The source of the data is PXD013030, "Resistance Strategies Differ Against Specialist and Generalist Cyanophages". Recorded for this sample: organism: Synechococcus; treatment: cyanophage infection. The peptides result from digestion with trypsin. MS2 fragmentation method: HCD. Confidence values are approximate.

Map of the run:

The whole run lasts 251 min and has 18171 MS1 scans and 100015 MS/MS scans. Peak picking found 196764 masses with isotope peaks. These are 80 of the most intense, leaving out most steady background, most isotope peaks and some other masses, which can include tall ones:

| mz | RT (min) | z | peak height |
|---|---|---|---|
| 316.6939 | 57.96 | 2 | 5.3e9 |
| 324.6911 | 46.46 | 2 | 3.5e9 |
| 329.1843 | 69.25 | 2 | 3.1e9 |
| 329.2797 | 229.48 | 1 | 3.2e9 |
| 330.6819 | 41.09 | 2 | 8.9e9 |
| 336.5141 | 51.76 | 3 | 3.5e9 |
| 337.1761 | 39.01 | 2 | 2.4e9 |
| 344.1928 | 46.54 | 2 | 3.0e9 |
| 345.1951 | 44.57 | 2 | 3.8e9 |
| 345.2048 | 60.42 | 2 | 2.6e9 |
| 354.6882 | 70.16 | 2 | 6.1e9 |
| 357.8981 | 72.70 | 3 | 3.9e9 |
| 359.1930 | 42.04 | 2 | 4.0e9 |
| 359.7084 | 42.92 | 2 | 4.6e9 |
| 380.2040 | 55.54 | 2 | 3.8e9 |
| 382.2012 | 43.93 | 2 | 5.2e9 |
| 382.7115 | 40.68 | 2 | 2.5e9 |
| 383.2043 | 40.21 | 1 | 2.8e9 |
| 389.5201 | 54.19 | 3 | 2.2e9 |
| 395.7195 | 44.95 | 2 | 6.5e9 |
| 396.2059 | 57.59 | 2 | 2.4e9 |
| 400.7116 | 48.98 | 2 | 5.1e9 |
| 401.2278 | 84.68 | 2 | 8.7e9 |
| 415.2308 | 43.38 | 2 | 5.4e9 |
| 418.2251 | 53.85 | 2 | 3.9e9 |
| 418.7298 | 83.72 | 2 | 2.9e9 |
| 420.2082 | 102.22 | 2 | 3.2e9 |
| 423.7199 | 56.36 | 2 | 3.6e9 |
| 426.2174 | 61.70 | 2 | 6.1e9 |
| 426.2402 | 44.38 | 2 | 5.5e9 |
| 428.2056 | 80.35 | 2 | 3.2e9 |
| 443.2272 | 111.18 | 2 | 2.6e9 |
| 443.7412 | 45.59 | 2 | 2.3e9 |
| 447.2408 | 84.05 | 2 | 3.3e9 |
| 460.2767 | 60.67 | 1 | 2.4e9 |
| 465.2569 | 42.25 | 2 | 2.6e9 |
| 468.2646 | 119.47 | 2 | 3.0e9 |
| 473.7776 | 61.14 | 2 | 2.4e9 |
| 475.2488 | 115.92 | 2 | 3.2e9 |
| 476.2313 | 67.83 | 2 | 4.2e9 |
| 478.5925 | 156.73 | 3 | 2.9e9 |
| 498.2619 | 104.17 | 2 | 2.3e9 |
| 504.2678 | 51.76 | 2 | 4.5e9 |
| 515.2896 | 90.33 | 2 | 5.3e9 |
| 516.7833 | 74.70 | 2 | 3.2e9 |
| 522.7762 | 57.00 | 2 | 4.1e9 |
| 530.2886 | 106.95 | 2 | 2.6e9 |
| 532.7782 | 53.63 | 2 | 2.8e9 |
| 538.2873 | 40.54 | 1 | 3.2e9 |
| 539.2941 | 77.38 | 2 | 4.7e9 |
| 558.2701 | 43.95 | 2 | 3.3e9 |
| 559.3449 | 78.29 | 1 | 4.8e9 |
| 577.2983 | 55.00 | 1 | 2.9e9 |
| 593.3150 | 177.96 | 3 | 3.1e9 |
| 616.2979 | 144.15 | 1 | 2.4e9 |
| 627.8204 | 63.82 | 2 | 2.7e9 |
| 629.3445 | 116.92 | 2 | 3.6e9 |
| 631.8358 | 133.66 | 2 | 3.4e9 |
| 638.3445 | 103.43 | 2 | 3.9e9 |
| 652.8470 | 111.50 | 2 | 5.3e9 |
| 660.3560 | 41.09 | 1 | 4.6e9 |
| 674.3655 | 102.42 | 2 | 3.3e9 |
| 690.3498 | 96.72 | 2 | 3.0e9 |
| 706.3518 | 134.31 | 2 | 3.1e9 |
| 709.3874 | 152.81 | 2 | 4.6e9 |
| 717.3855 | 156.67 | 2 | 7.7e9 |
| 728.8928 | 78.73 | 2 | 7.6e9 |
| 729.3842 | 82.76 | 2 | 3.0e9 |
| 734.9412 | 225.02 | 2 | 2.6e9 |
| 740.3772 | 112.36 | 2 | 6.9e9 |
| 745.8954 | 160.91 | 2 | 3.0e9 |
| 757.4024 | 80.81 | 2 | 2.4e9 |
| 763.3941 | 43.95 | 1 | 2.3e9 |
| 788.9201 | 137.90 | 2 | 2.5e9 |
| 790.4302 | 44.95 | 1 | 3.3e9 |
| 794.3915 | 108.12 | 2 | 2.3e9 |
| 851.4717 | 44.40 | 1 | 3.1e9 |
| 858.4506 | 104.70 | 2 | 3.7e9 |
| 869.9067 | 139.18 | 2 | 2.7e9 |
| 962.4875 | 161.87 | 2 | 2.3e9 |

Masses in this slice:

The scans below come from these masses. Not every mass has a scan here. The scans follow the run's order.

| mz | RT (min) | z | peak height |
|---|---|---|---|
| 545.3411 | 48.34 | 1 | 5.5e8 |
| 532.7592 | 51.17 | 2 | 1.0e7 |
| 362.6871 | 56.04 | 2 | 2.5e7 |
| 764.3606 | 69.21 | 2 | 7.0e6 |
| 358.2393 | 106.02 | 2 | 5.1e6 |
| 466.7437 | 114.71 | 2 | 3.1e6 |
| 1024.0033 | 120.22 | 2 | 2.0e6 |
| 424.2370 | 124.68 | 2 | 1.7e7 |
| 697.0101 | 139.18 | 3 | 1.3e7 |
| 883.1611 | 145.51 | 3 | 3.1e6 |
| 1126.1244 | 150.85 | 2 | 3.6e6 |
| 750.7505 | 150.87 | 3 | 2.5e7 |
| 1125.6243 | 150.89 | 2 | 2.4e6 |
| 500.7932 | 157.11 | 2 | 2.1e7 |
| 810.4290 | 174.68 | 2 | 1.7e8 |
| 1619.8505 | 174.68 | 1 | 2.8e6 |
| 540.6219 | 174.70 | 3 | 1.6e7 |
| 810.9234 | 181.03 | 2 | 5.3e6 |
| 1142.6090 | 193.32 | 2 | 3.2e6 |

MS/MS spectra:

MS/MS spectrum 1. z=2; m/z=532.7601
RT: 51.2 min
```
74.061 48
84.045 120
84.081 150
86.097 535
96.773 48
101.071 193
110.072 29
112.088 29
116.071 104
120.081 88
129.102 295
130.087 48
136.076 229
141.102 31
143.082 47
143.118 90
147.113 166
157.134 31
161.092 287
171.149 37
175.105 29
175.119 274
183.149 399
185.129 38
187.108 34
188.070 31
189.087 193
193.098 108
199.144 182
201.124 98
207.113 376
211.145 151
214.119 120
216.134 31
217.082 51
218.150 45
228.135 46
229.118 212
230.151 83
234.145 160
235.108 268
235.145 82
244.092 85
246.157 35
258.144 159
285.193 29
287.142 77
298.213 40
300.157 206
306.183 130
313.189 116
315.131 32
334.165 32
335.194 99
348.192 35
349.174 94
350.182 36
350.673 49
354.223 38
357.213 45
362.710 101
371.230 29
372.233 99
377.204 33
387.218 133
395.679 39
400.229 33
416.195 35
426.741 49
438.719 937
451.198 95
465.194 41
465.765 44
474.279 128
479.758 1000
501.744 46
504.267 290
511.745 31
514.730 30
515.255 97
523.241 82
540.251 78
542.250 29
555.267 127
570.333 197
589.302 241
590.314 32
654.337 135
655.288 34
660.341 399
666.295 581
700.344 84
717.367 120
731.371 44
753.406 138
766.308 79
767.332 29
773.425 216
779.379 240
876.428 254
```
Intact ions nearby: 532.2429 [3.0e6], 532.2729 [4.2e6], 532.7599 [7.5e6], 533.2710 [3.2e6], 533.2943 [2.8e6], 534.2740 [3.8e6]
Identified fragments:
- y8^2, 438.72
- y6, 666.30
- imm. L/I, 86.10
- y1-18, 129.10
- a2, 161.09
- y8, 876.43
- y7, 779.38
- b2, 189.09
- y1, 147.11
- y2, 234.15
- a3, 258.14
- imm. K-17, 84.08
- imm. E-18, 84.05
- y3, 335.19
- a1, 74.06
- y1-17, 130.09
- y2-18, 216.13
- internal PISED, 542.25
Putative IDs: {"TSPISEDTSK": "almost certain"}

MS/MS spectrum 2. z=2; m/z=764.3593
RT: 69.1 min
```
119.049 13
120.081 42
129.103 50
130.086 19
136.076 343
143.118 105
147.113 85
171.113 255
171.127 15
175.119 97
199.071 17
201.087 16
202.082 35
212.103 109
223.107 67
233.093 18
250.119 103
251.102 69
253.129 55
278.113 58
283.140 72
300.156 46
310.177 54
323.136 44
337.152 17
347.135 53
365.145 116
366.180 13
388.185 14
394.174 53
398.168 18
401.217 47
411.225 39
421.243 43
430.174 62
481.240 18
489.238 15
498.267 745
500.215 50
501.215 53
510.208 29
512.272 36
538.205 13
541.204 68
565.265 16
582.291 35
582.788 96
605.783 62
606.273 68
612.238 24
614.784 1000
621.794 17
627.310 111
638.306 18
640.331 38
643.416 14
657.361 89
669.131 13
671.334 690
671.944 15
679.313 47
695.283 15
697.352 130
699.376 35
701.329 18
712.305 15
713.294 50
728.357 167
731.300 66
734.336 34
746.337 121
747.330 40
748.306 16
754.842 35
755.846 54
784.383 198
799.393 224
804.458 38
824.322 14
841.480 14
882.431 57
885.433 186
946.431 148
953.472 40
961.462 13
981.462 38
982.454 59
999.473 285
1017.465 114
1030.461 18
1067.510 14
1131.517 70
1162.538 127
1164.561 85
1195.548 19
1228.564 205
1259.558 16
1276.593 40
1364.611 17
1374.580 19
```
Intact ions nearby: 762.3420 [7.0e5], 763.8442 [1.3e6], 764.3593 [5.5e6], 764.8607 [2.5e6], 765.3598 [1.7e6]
Identified fragments:
- y11^2, 614.78
- y4, 498.27
- b2, 171.11
- y7, 799.39
- y11, 1228.56
- y6, 728.36
- y8, 946.43
- y9, 1017.47
- y5, 627.31
- internal PN, 212.10
- a2, 143.12
- y1, 175.12
- y11-64^2, 582.79
- y11-64, 1164.56
- internal PNA, 283.14
- y10, 1131.52
- y11-17^2, 606.27
- y11-18^2, 605.78
- internal PNAM(+15.99), 430.17
- y8-64, 882.43
- precursor-17^2, 755.85
- internal PNAM(+15.99)A, 501.22
- y12^2, 679.31
- y3, 401.22
- b3, 300.16
- y9-64, 953.47
- b6, 582.29
- b10, 1030.46
- y4-17, 481.24
- internal AE, 201.09
- b6-17, 565.27
- b7-17, 712.31
- y10-64, 1067.51
Putative IDs: {"VAEPNAM(+15.99)ATEPPER": "almost certain"}

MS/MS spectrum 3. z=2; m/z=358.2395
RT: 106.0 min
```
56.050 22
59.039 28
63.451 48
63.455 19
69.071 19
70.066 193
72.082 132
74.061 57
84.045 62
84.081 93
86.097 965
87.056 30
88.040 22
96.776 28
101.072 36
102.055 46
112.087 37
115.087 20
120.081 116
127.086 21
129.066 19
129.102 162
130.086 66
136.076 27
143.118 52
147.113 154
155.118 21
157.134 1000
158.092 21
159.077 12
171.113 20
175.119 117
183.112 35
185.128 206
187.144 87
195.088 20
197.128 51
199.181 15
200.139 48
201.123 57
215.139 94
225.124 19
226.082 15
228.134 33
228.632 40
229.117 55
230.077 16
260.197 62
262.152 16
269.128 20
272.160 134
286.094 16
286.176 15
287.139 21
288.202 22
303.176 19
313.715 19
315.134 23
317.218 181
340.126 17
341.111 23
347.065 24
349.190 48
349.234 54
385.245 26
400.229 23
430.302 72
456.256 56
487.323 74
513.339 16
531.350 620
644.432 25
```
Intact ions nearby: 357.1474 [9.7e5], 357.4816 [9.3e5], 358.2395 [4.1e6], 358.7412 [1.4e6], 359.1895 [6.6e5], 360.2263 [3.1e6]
Identified fragments:
- a2, 157.13
- imm. L/I, 86.10
- y5, 531.35
- b2, 185.13
- y3, 317.22
- y1-18, 129.10
- y1, 147.11
- internal TLG, 272.16
- internal IT, 215.14
- imm. K-17, 84.08
- internal IT-28, 187.14
- y4, 430.30
- y1-17, 130.09
- y2, 260.20
- imm. T, 74.06
- precursor-18^2, 349.23
- internal LG-28, 143.12
- internal IT-18, 197.13
- internal ITLG, 385.25
- y6, 644.43
- internal LG, 171.11
- y6-18^2, 313.72
- y5-18, 513.34
- b3, 286.18
Putative IDs: {"AITLGLK": "almost certain"}

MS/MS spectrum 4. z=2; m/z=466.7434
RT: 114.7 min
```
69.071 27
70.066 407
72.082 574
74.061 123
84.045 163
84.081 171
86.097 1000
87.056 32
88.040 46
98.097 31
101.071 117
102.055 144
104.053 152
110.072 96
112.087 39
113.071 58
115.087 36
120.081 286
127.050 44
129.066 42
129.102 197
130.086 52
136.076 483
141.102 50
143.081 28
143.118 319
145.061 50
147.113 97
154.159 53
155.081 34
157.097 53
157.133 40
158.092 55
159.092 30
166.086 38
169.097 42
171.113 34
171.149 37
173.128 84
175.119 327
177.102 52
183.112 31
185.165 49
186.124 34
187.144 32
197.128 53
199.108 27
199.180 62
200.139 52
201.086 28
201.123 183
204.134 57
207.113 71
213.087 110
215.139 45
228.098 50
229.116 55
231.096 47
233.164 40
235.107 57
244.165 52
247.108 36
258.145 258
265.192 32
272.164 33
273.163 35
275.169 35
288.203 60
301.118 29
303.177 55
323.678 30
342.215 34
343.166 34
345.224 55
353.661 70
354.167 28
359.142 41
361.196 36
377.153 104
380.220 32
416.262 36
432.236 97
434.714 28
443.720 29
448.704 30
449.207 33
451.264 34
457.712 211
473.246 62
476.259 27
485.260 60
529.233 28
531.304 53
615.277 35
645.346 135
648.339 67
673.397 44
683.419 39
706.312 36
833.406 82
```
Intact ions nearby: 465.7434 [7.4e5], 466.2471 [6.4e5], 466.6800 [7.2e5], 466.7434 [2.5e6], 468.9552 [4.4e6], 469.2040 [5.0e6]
Identified fragments:
- imm. V, 72.08
- y1, 175.12
- a2, 129.10
- imm. M, 104.05
- y5, 645.35
- y3, 432.24
- y7, 833.41
- y1-17, 158.09
- b2, 157.10
- y4, 531.30
- imm. R-17, 112.09
- y2, 361.20
- imm. N, 87.06
- imm. W, 159.09
Putative IDs: {"VGMNVAWR": "highly likely"}

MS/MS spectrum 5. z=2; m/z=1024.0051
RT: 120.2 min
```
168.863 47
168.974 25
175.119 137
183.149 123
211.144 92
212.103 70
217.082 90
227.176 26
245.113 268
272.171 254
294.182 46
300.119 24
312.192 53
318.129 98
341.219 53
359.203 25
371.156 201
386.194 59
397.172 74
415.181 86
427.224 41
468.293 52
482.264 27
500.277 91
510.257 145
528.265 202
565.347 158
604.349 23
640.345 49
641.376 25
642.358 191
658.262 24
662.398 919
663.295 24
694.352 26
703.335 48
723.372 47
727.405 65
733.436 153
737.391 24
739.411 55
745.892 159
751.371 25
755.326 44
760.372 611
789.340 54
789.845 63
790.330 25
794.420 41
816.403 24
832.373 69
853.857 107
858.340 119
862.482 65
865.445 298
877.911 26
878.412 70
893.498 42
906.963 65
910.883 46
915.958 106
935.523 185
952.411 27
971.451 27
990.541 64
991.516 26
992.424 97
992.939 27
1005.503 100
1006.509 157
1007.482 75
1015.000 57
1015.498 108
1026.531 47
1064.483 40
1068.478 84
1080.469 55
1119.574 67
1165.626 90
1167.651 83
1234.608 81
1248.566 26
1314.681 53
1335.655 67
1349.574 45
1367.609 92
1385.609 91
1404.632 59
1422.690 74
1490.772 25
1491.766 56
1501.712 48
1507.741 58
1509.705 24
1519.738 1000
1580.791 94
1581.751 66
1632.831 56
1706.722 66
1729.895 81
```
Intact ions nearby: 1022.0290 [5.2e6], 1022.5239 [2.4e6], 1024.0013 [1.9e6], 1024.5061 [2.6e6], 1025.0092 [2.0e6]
Identified fragments:
- y14, 1519.74
- y6, 662.40
- y14^2, 760.37
- y16^2, 865.45
- y2, 272.17
- b5, 528.27
- y5, 565.35
- y7, 733.44
- b5-18, 510.26
- y1, 175.12
- internal PL-28, 183.15
- precursor-17^2, 1015.50
- y17^2, 915.96
- b3, 318.13
- b13-18, 1367.61
- internal PL, 211.14
- b13, 1385.61
- b2, 217.08
- b4, 415.18
- y16, 1729.90
- y11, 1234.61
- y13, 1422.69
- b4-18, 397.17
- y10, 1119.57
- y12, 1335.66
- y8, 862.48
- y17-18^2, 906.96
- y9, 990.54
- precursor-18^2, 1015.00
- y15, 1632.83
- internal TPL, 312.19
- y4, 468.29
- y13-17^2, 703.34
- y14-18, 1501.71
- internal PPV, 294.18
- b7-18, 694.35
- y14-18^2, 751.37
- b3-18, 300.12
Putative IDs: {"TDTPLPSTDEQEAPPPVPR": "almost certain"}

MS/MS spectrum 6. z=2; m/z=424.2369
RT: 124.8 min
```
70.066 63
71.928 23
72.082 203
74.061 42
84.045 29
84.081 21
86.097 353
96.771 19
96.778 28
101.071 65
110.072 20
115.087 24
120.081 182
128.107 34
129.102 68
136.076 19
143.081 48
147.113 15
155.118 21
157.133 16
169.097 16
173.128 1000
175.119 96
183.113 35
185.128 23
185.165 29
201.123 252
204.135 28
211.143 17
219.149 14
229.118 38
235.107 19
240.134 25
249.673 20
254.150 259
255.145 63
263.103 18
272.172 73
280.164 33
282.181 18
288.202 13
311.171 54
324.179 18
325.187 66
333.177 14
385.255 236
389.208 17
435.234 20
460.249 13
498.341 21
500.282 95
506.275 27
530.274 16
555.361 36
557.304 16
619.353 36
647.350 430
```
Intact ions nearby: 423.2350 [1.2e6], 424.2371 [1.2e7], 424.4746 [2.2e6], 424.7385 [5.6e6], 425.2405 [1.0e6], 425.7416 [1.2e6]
Identified fragments:
- a2, 173.13
- y5, 647.35
- imm. L/I, 86.10
- b2, 201.12
- y3, 385.26
- imm. V, 72.08
- imm. F, 120.08
- y1, 175.12
- y4, 500.28
- y2, 272.17
- imm. P, 70.07
- y2-17, 255.15
- a1, 74.06
- internal DI, 229.12
- b2-18, 183.11
- internal FD-28, 235.11
- internal FD, 263.10
- y5^2, 324.18
- internal IP, 211.14
Putative IDs: {"TVFDIPR": "almost certain"}

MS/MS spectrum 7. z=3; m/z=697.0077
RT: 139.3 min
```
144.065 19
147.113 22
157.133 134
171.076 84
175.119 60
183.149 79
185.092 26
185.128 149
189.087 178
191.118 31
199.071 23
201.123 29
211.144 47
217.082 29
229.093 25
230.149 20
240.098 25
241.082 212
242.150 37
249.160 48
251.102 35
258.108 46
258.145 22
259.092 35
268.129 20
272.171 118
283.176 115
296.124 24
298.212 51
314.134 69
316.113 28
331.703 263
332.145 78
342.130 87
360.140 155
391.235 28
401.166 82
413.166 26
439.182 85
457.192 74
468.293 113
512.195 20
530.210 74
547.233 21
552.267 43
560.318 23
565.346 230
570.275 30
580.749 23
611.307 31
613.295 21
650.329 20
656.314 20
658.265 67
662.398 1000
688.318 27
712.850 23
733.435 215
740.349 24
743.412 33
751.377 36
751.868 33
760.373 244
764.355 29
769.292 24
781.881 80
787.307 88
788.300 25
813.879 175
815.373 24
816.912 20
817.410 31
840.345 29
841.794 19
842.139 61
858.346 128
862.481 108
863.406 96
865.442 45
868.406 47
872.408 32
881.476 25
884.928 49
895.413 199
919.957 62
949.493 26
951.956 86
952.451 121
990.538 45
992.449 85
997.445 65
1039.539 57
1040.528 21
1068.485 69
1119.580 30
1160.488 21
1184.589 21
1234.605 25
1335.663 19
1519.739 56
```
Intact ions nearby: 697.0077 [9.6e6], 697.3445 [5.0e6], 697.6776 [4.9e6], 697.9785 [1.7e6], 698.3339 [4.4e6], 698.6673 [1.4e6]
Compared with scan 5, the neutral mass is about 42.01 Da heavier. Shared peaks include that scan's y8, y9, y10, y11, y12, y14, y14^2 and y16^2. Moved by the same mass: scan 5's b2 to 259.09, b3 to 360.14, b4 to 457.19, b5 to 570.28.
Identified fragments:
- y6, 662.40
- y6^2, 331.70
- y14^2, 760.37
- y5, 565.35
- y7, 733.44
- b2-18, 241.08
- internal ST, 189.09
- b3, 360.14
- y2, 272.17
- y5^2, 283.18
- y4, 468.29
- y8, 862.48
- b3-18, 342.13
- b4-18, 439.18
- internal ST-18, 171.08
- internal PSTD, 401.17
- internal PL-28, 183.15
- a3, 332.15
- b4, 457.19
- internal PSTDE, 530.21
- internal DTP, 314.13
- internal PSTDEQ, 658.27
- y1, 175.12
- y14, 1519.74
- internal PL, 211.14
- internal EQ, 258.11
- y16^2, 865.44
- y9, 990.54
- b5-18, 552.27
- b2, 259.09
- internal PLPSTD, 611.31
- y15^2 M+1, 817.41
- b5, 570.28
- y10, 1119.58
- internal DT, 217.08
- internal PPPV, 391.24
- internal PS, 185.09
- y11, 1234.61
- internal EQ-18, 240.10
- internal DTP-18, 296.12
- internal DT-18, 199.07
- y15^2, 816.91
- b1, 144.07
- y12, 1335.66
Putative IDs: {"(+42.01)-TDTPLPSTDEQEAPPPVPR": "almost certain"}

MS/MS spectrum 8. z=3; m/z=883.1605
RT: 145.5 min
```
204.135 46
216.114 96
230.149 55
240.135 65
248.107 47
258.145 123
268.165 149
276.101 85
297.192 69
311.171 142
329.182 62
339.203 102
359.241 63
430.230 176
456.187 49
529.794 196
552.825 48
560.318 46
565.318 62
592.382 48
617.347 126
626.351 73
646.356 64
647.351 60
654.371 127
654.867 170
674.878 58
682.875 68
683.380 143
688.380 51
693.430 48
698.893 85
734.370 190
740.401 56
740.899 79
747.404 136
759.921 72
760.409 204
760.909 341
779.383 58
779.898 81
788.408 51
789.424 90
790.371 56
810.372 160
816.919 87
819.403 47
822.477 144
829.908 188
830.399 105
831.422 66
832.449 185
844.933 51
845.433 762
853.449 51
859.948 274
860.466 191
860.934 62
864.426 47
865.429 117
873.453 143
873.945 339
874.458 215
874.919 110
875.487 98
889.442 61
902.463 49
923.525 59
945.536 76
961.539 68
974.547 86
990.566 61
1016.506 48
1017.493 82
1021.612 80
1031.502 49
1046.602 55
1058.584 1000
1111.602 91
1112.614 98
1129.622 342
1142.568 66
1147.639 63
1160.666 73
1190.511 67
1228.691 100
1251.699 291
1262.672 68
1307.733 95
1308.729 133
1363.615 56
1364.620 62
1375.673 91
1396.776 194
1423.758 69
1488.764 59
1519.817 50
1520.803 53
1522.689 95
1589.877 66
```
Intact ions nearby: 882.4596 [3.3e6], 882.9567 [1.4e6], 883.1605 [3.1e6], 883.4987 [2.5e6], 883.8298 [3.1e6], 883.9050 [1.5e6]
Identified fragments:
- y10, 1058.58
- y11, 1129.62
- b12, 1251.70
- y10^2, 529.79
- y14, 1396.78
- b4, 430.23
- internal PAV, 268.17
- b3-18, 311.17
- y7, 747.40
- b12-18^2, 617.35
- b2, 258.15
- internal PAVA, 339.20
- y12, 1228.69
- y11-17, 1112.61
- y11-18, 1111.60
- y14^2, 698.89
- b10, 1021.61
- b12^2, 626.35
- b15^2, 759.92
- internal PAK, 297.19
- y9, 961.54
- b16, 1589.88
- b2-18, 240.14
- y6, 646.36
- y3, 359.24
- y11^2, 565.32
- b3, 329.18
- b13^2, 674.88
- a2, 230.15
- b11-18^2, 552.83
- internal PAKPVV, 592.38
Putative IDs: {"(+57.02)-VTATPAKPVVTEPAVAPTLTTADAIR": "more likely than not"}

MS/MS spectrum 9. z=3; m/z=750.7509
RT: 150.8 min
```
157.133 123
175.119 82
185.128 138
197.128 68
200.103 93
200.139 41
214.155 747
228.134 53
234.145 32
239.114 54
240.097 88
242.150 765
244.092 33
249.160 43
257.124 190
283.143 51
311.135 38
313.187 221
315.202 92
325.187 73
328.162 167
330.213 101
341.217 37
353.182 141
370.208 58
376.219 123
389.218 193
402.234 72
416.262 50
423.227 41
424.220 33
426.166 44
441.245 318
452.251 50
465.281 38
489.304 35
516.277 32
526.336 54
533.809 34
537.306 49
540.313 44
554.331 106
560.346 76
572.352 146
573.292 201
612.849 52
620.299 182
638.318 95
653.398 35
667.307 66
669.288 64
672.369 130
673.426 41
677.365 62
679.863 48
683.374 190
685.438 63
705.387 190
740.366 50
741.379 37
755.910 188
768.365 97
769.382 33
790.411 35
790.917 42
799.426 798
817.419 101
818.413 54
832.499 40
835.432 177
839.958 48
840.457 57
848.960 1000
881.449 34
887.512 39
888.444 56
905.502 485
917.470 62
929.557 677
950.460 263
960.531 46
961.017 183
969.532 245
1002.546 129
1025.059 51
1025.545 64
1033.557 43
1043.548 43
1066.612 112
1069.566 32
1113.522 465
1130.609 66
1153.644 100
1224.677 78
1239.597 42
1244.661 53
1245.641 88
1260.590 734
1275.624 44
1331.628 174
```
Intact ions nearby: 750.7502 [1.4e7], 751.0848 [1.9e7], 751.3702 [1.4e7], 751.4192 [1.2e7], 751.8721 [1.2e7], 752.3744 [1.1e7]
Identified fragments:
- y16^2, 848.96
- y15^2, 799.43
- internal QI, 242.15
- internal QI-28, 214.16
- y8, 929.56
- y17^2, 905.50
- b4, 441.25
- y18^2, 969.53
- b3, 313.19
- internal QQ, 257.12
- y13^2, 705.39
- y14^2, 755.91
- y18-17^2, 961.02
- internal AQQ, 328.16
- y5, 572.35
- b2, 185.13
- a2, 157.13
- y9, 1066.61
- b5, 554.33
- y10, 1153.64
- internal AQ, 200.10
- y1, 175.12
- y11, 1224.68
- y6, 685.44
- internal QQI, 370.21
- a5, 526.34
- internal VQ, 228.13
- y11^2, 612.85
- y3, 416.26
- b5-17, 537.31
- y18-18^2, 960.53
- y19^2, 1033.56
- y15-17^2, 790.92
- internal VQ-28, 200.14
- y7, 832.50
- y8^2, 465.28
- internal QIV, 341.22
- b6, 653.40
- y9^2, 533.81
- b4-17, 424.22
Putative IDs: {"IAQQIVSTGQASHPFIGVQLR": "almost certain"}

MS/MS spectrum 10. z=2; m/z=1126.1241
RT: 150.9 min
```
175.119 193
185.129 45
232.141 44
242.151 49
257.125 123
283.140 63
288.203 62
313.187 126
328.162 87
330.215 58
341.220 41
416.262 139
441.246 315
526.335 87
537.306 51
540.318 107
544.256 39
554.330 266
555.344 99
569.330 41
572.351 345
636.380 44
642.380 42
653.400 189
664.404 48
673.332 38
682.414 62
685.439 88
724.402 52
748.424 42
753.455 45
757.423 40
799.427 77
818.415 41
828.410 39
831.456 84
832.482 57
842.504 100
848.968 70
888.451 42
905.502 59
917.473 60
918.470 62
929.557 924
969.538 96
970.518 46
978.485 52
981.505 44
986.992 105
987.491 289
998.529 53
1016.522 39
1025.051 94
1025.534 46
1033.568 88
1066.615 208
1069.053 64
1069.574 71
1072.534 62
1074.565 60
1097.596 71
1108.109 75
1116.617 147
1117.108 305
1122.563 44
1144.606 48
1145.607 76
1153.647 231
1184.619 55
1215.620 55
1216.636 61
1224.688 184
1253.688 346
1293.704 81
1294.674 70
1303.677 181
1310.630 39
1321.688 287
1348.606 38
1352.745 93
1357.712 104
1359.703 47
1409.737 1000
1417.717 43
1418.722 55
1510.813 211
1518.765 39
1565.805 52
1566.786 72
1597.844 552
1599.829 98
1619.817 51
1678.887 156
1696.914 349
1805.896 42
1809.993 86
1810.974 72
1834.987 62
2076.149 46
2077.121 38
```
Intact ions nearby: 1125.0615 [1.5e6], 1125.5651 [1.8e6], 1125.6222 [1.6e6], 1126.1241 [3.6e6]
Identified fragments:
- y8, 929.56
- y15, 1597.84
- y16, 1696.91
- y5, 572.35
- b4, 441.25
- precursor-17^2, 1117.11
- b13, 1321.69
- b5, 554.33
- y10, 1153.65
- y14, 1510.81
- y9, 1066.62
- y1, 175.12
- b6, 653.40
- y11, 1224.69
- b13-18, 1303.68
- b16, 1678.89
- precursor-18^2, 1116.62
- y3, 416.26
- b3, 313.19
- internal QQ, 257.13
- y18^2, 969.54
- y19-17^2, 1025.05
- y12, 1352.75
- y19^2, 1033.57
- y6, 685.44
- a5, 526.34
- internal AQQ, 328.16
- y17, 1809.99
- y15^2, 799.43
- b11, 1097.60
- y16^2, 848.97
- b18, 1834.99
- y2, 288.20
- y17^2, 905.50
- b12, 1184.62
- b15, 1565.81
- b5-17, 537.31
- internal QI, 242.15
- b2, 185.13
- internal QIV, 341.22
Putative IDs: {"IAQQIVSTGQASHPFIGVQLR at M+1": "almost certain"}

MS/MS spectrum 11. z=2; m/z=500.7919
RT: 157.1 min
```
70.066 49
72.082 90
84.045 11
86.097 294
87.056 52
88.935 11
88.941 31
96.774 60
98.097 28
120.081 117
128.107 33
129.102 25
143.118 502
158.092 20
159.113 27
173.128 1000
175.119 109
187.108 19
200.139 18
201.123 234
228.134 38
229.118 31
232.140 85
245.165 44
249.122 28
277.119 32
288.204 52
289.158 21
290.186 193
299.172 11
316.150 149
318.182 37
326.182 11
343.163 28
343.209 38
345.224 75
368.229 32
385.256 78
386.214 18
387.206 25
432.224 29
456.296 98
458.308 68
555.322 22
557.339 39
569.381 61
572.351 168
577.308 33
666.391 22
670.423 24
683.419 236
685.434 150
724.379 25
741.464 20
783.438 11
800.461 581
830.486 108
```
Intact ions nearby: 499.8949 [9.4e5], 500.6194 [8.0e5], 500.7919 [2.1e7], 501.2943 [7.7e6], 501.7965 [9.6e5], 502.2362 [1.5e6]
Identified fragments: none made
Putative IDs: no confident match

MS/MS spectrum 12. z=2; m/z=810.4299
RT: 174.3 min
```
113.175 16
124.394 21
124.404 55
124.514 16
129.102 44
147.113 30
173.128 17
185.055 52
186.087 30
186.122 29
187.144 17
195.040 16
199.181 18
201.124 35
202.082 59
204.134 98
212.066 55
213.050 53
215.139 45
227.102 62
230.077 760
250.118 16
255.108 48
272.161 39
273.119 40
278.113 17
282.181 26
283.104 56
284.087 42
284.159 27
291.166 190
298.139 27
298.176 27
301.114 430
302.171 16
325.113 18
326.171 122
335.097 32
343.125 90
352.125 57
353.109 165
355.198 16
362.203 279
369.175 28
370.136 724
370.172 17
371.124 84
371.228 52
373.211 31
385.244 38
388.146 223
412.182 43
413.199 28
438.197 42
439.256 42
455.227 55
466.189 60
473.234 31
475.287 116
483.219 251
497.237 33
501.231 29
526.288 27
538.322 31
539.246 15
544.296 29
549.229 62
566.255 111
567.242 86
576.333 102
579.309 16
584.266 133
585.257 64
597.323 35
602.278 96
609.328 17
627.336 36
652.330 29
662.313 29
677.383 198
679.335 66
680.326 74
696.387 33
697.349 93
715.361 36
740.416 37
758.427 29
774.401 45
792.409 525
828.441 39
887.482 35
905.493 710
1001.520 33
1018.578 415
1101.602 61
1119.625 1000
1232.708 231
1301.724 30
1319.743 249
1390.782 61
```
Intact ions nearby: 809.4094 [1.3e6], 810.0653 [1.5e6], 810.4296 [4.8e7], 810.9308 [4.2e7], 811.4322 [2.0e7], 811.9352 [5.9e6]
Identified fragments:
- y11, 1119.63
- b2, 230.08
- b4-18, 370.14
- y9, 905.49
- y8, 792.41
- b3, 301.11
- y10, 1018.58
- y4, 362.20
- b5-18, 483.22
- y13, 1319.74
- y12, 1232.71
- b4, 388.15
- y7, 677.38
- y3, 291.17
- b6-18, 584.27
- y5, 475.29
- y6, 576.33
- y2, 204.13
- b6, 602.28
- b7-18, 697.35
- b4-17, 371.12
- b6-17, 585.26
- y14, 1390.78
- a2, 202.08
- b3-18, 283.10
- b2-18, 212.07
- b2-17, 213.05
- internal IT, 215.14
- y8-18, 774.40
- y1-18, 129.10
- b3-17, 284.09
- a3, 273.12
- internal ASI, 272.16
- b8, 828.44
- b7, 715.36
- y9-18, 887.48
- internal SI, 201.12
- a5, 473.23
- internal ASIT, 373.21
- y1, 147.11
- y13-18, 1301.72
- internal NA, 186.09
- b5, 501.23
- y2-18, 186.12
- internal SIT-18, 284.16
- internal IT-28, 187.14
- internal SI-28, 173.13
- internal SIT, 302.17
Putative IDs: {"DNASITLLDTTIASGK": "almost certain"}

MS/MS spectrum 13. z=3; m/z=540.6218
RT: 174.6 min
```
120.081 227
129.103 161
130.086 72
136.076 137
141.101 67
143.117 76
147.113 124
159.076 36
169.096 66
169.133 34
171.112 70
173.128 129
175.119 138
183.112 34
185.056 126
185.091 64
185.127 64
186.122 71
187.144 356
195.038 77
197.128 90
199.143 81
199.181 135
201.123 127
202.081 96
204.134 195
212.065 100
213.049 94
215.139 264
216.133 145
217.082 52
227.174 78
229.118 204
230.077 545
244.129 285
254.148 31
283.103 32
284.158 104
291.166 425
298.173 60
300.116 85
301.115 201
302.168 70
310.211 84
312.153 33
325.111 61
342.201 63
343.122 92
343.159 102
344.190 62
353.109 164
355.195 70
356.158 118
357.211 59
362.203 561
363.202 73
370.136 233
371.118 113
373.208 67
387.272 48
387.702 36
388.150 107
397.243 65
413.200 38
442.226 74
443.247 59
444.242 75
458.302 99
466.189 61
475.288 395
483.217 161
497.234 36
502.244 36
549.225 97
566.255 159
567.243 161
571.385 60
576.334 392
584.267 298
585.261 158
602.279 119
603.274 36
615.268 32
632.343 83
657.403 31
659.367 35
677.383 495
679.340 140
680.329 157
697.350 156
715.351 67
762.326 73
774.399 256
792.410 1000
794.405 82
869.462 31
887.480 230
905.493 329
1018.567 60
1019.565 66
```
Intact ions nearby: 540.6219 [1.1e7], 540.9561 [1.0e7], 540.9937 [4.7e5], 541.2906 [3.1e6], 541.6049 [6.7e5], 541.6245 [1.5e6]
Same neutral mass as scan 12, at another charge and at about the same time. Recurring here: that scan's y2, y3, y4, y5, y6, y7, y8 and y9.
Identified fragments:
- y8, 792.41
- y4, 362.20
- b2, 230.08
- y7, 677.38
- y3, 291.17
- y5, 475.29
- y6, 576.33
- internal IT-28, 187.14
- y9, 905.49
- b6-18, 584.27
- internal IT, 215.14
- y8-18, 774.40
- b4-18, 370.14
- y9-18, 887.48
- internal LD, 229.12
- b3, 301.12
- y2, 204.13
- b5-18, 483.22
- y1-18, 129.10
- b7-18, 697.35
- internal LL-28, 199.18
- internal SI-28, 173.13
- internal SI, 201.12
- y1, 147.11
- b6, 602.28
- b4-17, 371.12
- b4, 388.15
- b2-18, 212.07
- a2, 202.08
- b2-17, 213.05
- internal IT-18, 197.13
- internal LL, 227.17
- y9-18^2, 444.24
- y1-17, 130.09
- y2-18, 186.12
- internal ASIT, 373.21
- internal IA, 185.13
- internal LLD, 342.20
- y4-18, 344.19
- internal TLLD, 443.25
- internal DT, 217.08
- y8-18^2, 387.70
- internal AS, 159.08
- y7-18, 659.37
- internal SI-18, 183.11
- b3-18, 283.10
Putative IDs: {"DNASITLLDTTIASGK": "almost certain"}

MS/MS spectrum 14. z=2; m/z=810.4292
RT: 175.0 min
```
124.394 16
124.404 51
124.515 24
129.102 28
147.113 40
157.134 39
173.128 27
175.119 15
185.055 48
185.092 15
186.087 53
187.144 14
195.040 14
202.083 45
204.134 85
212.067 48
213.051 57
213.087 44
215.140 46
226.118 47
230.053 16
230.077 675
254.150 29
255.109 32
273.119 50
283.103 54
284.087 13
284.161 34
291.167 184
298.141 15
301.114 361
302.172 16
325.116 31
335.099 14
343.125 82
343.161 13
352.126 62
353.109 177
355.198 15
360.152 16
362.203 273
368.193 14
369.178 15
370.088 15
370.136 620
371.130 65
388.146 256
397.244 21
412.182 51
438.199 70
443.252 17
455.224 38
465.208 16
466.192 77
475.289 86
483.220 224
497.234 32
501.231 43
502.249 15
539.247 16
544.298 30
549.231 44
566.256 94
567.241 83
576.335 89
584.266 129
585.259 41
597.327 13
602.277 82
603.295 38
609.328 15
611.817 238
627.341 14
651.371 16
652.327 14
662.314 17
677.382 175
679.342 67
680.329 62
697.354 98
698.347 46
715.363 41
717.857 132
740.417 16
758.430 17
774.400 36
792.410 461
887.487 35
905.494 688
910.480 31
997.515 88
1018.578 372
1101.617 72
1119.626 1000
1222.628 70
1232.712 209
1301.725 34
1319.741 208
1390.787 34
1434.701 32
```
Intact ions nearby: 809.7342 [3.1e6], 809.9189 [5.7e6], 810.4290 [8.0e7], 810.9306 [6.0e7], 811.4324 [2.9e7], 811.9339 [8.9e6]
The same neutral mass as scan 13, at another charge and at about the same time. Shared peaks include scan 13's y2, y3, y4, y5, y6, y7, y8 and y9.
Identified fragments:
- y11, 1119.63
- y9, 905.49
- b2, 230.08
- b4-18, 370.14
- y8, 792.41
- y10, 1018.58
- b3, 301.11
- y4, 362.20
- b4, 388.15
- b5-18, 483.22
- y12, 1232.71
- y13, 1319.74
- y3, 291.17
- y7, 677.38
- b6-18, 584.27
- b7-18, 697.35
- y6, 576.34
- y5, 475.29
- y2, 204.13
- b6, 602.28
- y11-18, 1101.62
- b2-17, 213.05
- b3-18, 283.10
- internal NA, 186.09
- a3, 273.12
- b2-18, 212.07
- internal IT, 215.14
- a2, 202.08
- b5, 501.23
- b7, 715.36
- y1, 147.11
- y8-18, 774.40
- y9-18, 887.49
- y14, 1390.79
- internal SIT-18, 284.16
- y13-18, 1301.73
- y1-18, 129.10
- internal TLLD, 443.25
- a4, 360.15
- internal SIT, 302.17
- y13-18^2, 651.37
- internal IT-28, 187.14
- b3-17, 284.09
Putative IDs: {"DNASITLLDTTIASGK": "almost certain"}

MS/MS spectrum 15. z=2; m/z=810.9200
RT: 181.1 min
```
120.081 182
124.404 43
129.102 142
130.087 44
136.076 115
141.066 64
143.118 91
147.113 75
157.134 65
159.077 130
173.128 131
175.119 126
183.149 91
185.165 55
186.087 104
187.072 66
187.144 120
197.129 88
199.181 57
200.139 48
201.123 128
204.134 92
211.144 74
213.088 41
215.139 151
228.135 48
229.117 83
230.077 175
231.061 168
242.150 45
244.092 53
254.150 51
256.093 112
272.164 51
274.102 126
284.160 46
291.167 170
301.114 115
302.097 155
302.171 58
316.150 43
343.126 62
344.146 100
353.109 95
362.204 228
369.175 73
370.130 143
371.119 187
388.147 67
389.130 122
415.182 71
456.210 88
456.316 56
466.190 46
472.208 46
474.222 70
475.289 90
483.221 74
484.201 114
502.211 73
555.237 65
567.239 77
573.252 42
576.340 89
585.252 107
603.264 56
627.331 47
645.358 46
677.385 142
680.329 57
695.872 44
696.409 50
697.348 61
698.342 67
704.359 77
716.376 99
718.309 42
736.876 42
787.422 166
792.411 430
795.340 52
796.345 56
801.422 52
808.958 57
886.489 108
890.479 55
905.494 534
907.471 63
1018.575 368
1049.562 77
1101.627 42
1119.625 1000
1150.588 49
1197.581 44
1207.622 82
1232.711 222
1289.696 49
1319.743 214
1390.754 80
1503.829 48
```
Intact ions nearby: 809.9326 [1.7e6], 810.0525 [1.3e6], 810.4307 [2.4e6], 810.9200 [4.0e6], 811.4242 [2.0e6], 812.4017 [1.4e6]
Relative to scan 12, the neutral mass is about 0.98 Da heavier. The peaks in common include that scan's y6, y7, y8, y9, y10, y11, y12 and y13. Moved by the same mass: scan 12's b2 to 231.06, b3 to 302.10, b4 to 389.13, b5 to 502.21, b6 to 603.26.
Identified fragments:
- y11, 1119.63
- y9, 905.49
- y8, 792.41
- y10, 1018.58
- y4, 362.20
- y12, 1232.71
- y13, 1319.74
- b4-18, 371.12
- y3, 291.17
- b2, 231.06
- b3, 302.10
- internal IT, 215.14
- y1-18, 129.10
- y7, 677.39
- internal SI-28, 173.13
- internal AS, 159.08
- internal SI, 201.12
- a3, 274.10
- b4, 389.13
- internal IT-28, 187.14
- b5-18, 484.20
- b6-18, 585.25
- y2, 204.13
- y5, 475.29
- y6, 576.34
- internal IT-18, 197.13
- internal LD, 229.12
- y1, 147.11
- b5, 502.21
- a5, 474.22
- b7-18, 698.34
- internal N(+0.98)A, 187.07
- internal AS-18, 141.07
- internal SIT, 302.17
- b6, 603.26
- internal SIT-18, 284.16
- y1-17, 130.09
Putative IDs: {"DN(+0.98)ASITLLDTTIASGK": "highly likely"}

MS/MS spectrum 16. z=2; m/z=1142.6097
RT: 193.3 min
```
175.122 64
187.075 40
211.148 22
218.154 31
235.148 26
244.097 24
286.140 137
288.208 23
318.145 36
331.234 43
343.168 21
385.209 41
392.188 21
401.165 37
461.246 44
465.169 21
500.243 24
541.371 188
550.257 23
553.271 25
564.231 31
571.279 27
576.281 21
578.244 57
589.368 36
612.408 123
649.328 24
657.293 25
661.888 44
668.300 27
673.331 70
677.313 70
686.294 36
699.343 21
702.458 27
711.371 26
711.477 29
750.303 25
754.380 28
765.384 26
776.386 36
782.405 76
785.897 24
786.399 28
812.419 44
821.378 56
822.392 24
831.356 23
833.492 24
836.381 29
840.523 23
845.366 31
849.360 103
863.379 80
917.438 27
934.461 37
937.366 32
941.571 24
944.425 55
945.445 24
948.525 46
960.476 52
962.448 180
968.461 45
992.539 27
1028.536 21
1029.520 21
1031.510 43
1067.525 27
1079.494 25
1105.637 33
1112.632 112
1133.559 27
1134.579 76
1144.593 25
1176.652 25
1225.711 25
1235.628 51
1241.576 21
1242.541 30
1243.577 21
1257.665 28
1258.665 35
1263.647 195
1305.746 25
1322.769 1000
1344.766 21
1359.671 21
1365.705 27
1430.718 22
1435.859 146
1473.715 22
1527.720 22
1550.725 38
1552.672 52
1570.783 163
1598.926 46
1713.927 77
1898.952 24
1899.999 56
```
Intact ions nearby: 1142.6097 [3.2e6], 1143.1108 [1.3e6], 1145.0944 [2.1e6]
Identified fragments:
- y13, 1322.77
- y5, 541.37
- b9, 962.45
- y14, 1435.86
- b3, 286.14
- y6, 612.41
- y11, 1112.63
- b8, 849.36
- y16, 1713.93
- y18, 1900.00
- b9-18, 944.43
- y15, 1598.93
- y13^2, 661.89
- y3, 331.23
- b4, 385.21
- b2, 187.08
- internal VGED, 401.17
- b7, 686.29
- y2, 218.15
- y7, 711.48
- b6, 571.28
- b7-18, 668.30
- b6-18, 553.27
- y12, 1225.71
- y13-17, 1305.75
- y9, 941.57
- b8-18, 831.36
- y8, 840.52
Putative IDs: {"GEVVGEDYLPLGNTEVAPIIAK": "almost certain"}

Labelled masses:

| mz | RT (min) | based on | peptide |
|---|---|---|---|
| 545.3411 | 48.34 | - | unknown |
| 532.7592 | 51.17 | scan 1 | TSPISEDTSK |
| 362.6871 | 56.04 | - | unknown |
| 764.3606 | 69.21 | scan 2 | VAEPNAM(+15.99)ATEPPER |
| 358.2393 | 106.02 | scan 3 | AITLGLK |
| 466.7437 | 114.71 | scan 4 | VGMNVAWR |
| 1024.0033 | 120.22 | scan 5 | TDTPLPSTDEQEAPPPVPR |
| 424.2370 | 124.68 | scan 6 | TVFDIPR |
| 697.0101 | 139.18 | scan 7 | (+42.01)-TDTPLPSTDEQEAPPPVPR |
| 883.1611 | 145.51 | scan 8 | (+57.02)-VTATPAKPVVTEPAVAPTLTTADAIR (uncertain) |
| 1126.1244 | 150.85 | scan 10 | IAQQIVSTGQASHPFIGVQLR at M+1 |
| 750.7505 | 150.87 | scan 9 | IAQQIVSTGQASHPFIGVQLR |
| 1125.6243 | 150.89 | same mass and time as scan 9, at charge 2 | IAQQIVSTGQASHPFIGVQLR |
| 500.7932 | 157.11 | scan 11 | unknown |
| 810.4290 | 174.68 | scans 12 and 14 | DNASITLLDTTIASGK |
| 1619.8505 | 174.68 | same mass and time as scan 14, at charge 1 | DNASITLLDTTIASGK |
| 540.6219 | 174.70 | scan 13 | DNASITLLDTTIASGK |
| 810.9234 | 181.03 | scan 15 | DN(+0.98)ASITLLDTTIASGK |
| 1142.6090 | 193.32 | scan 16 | GEVVGEDYLPLGNTEVAPIIAK |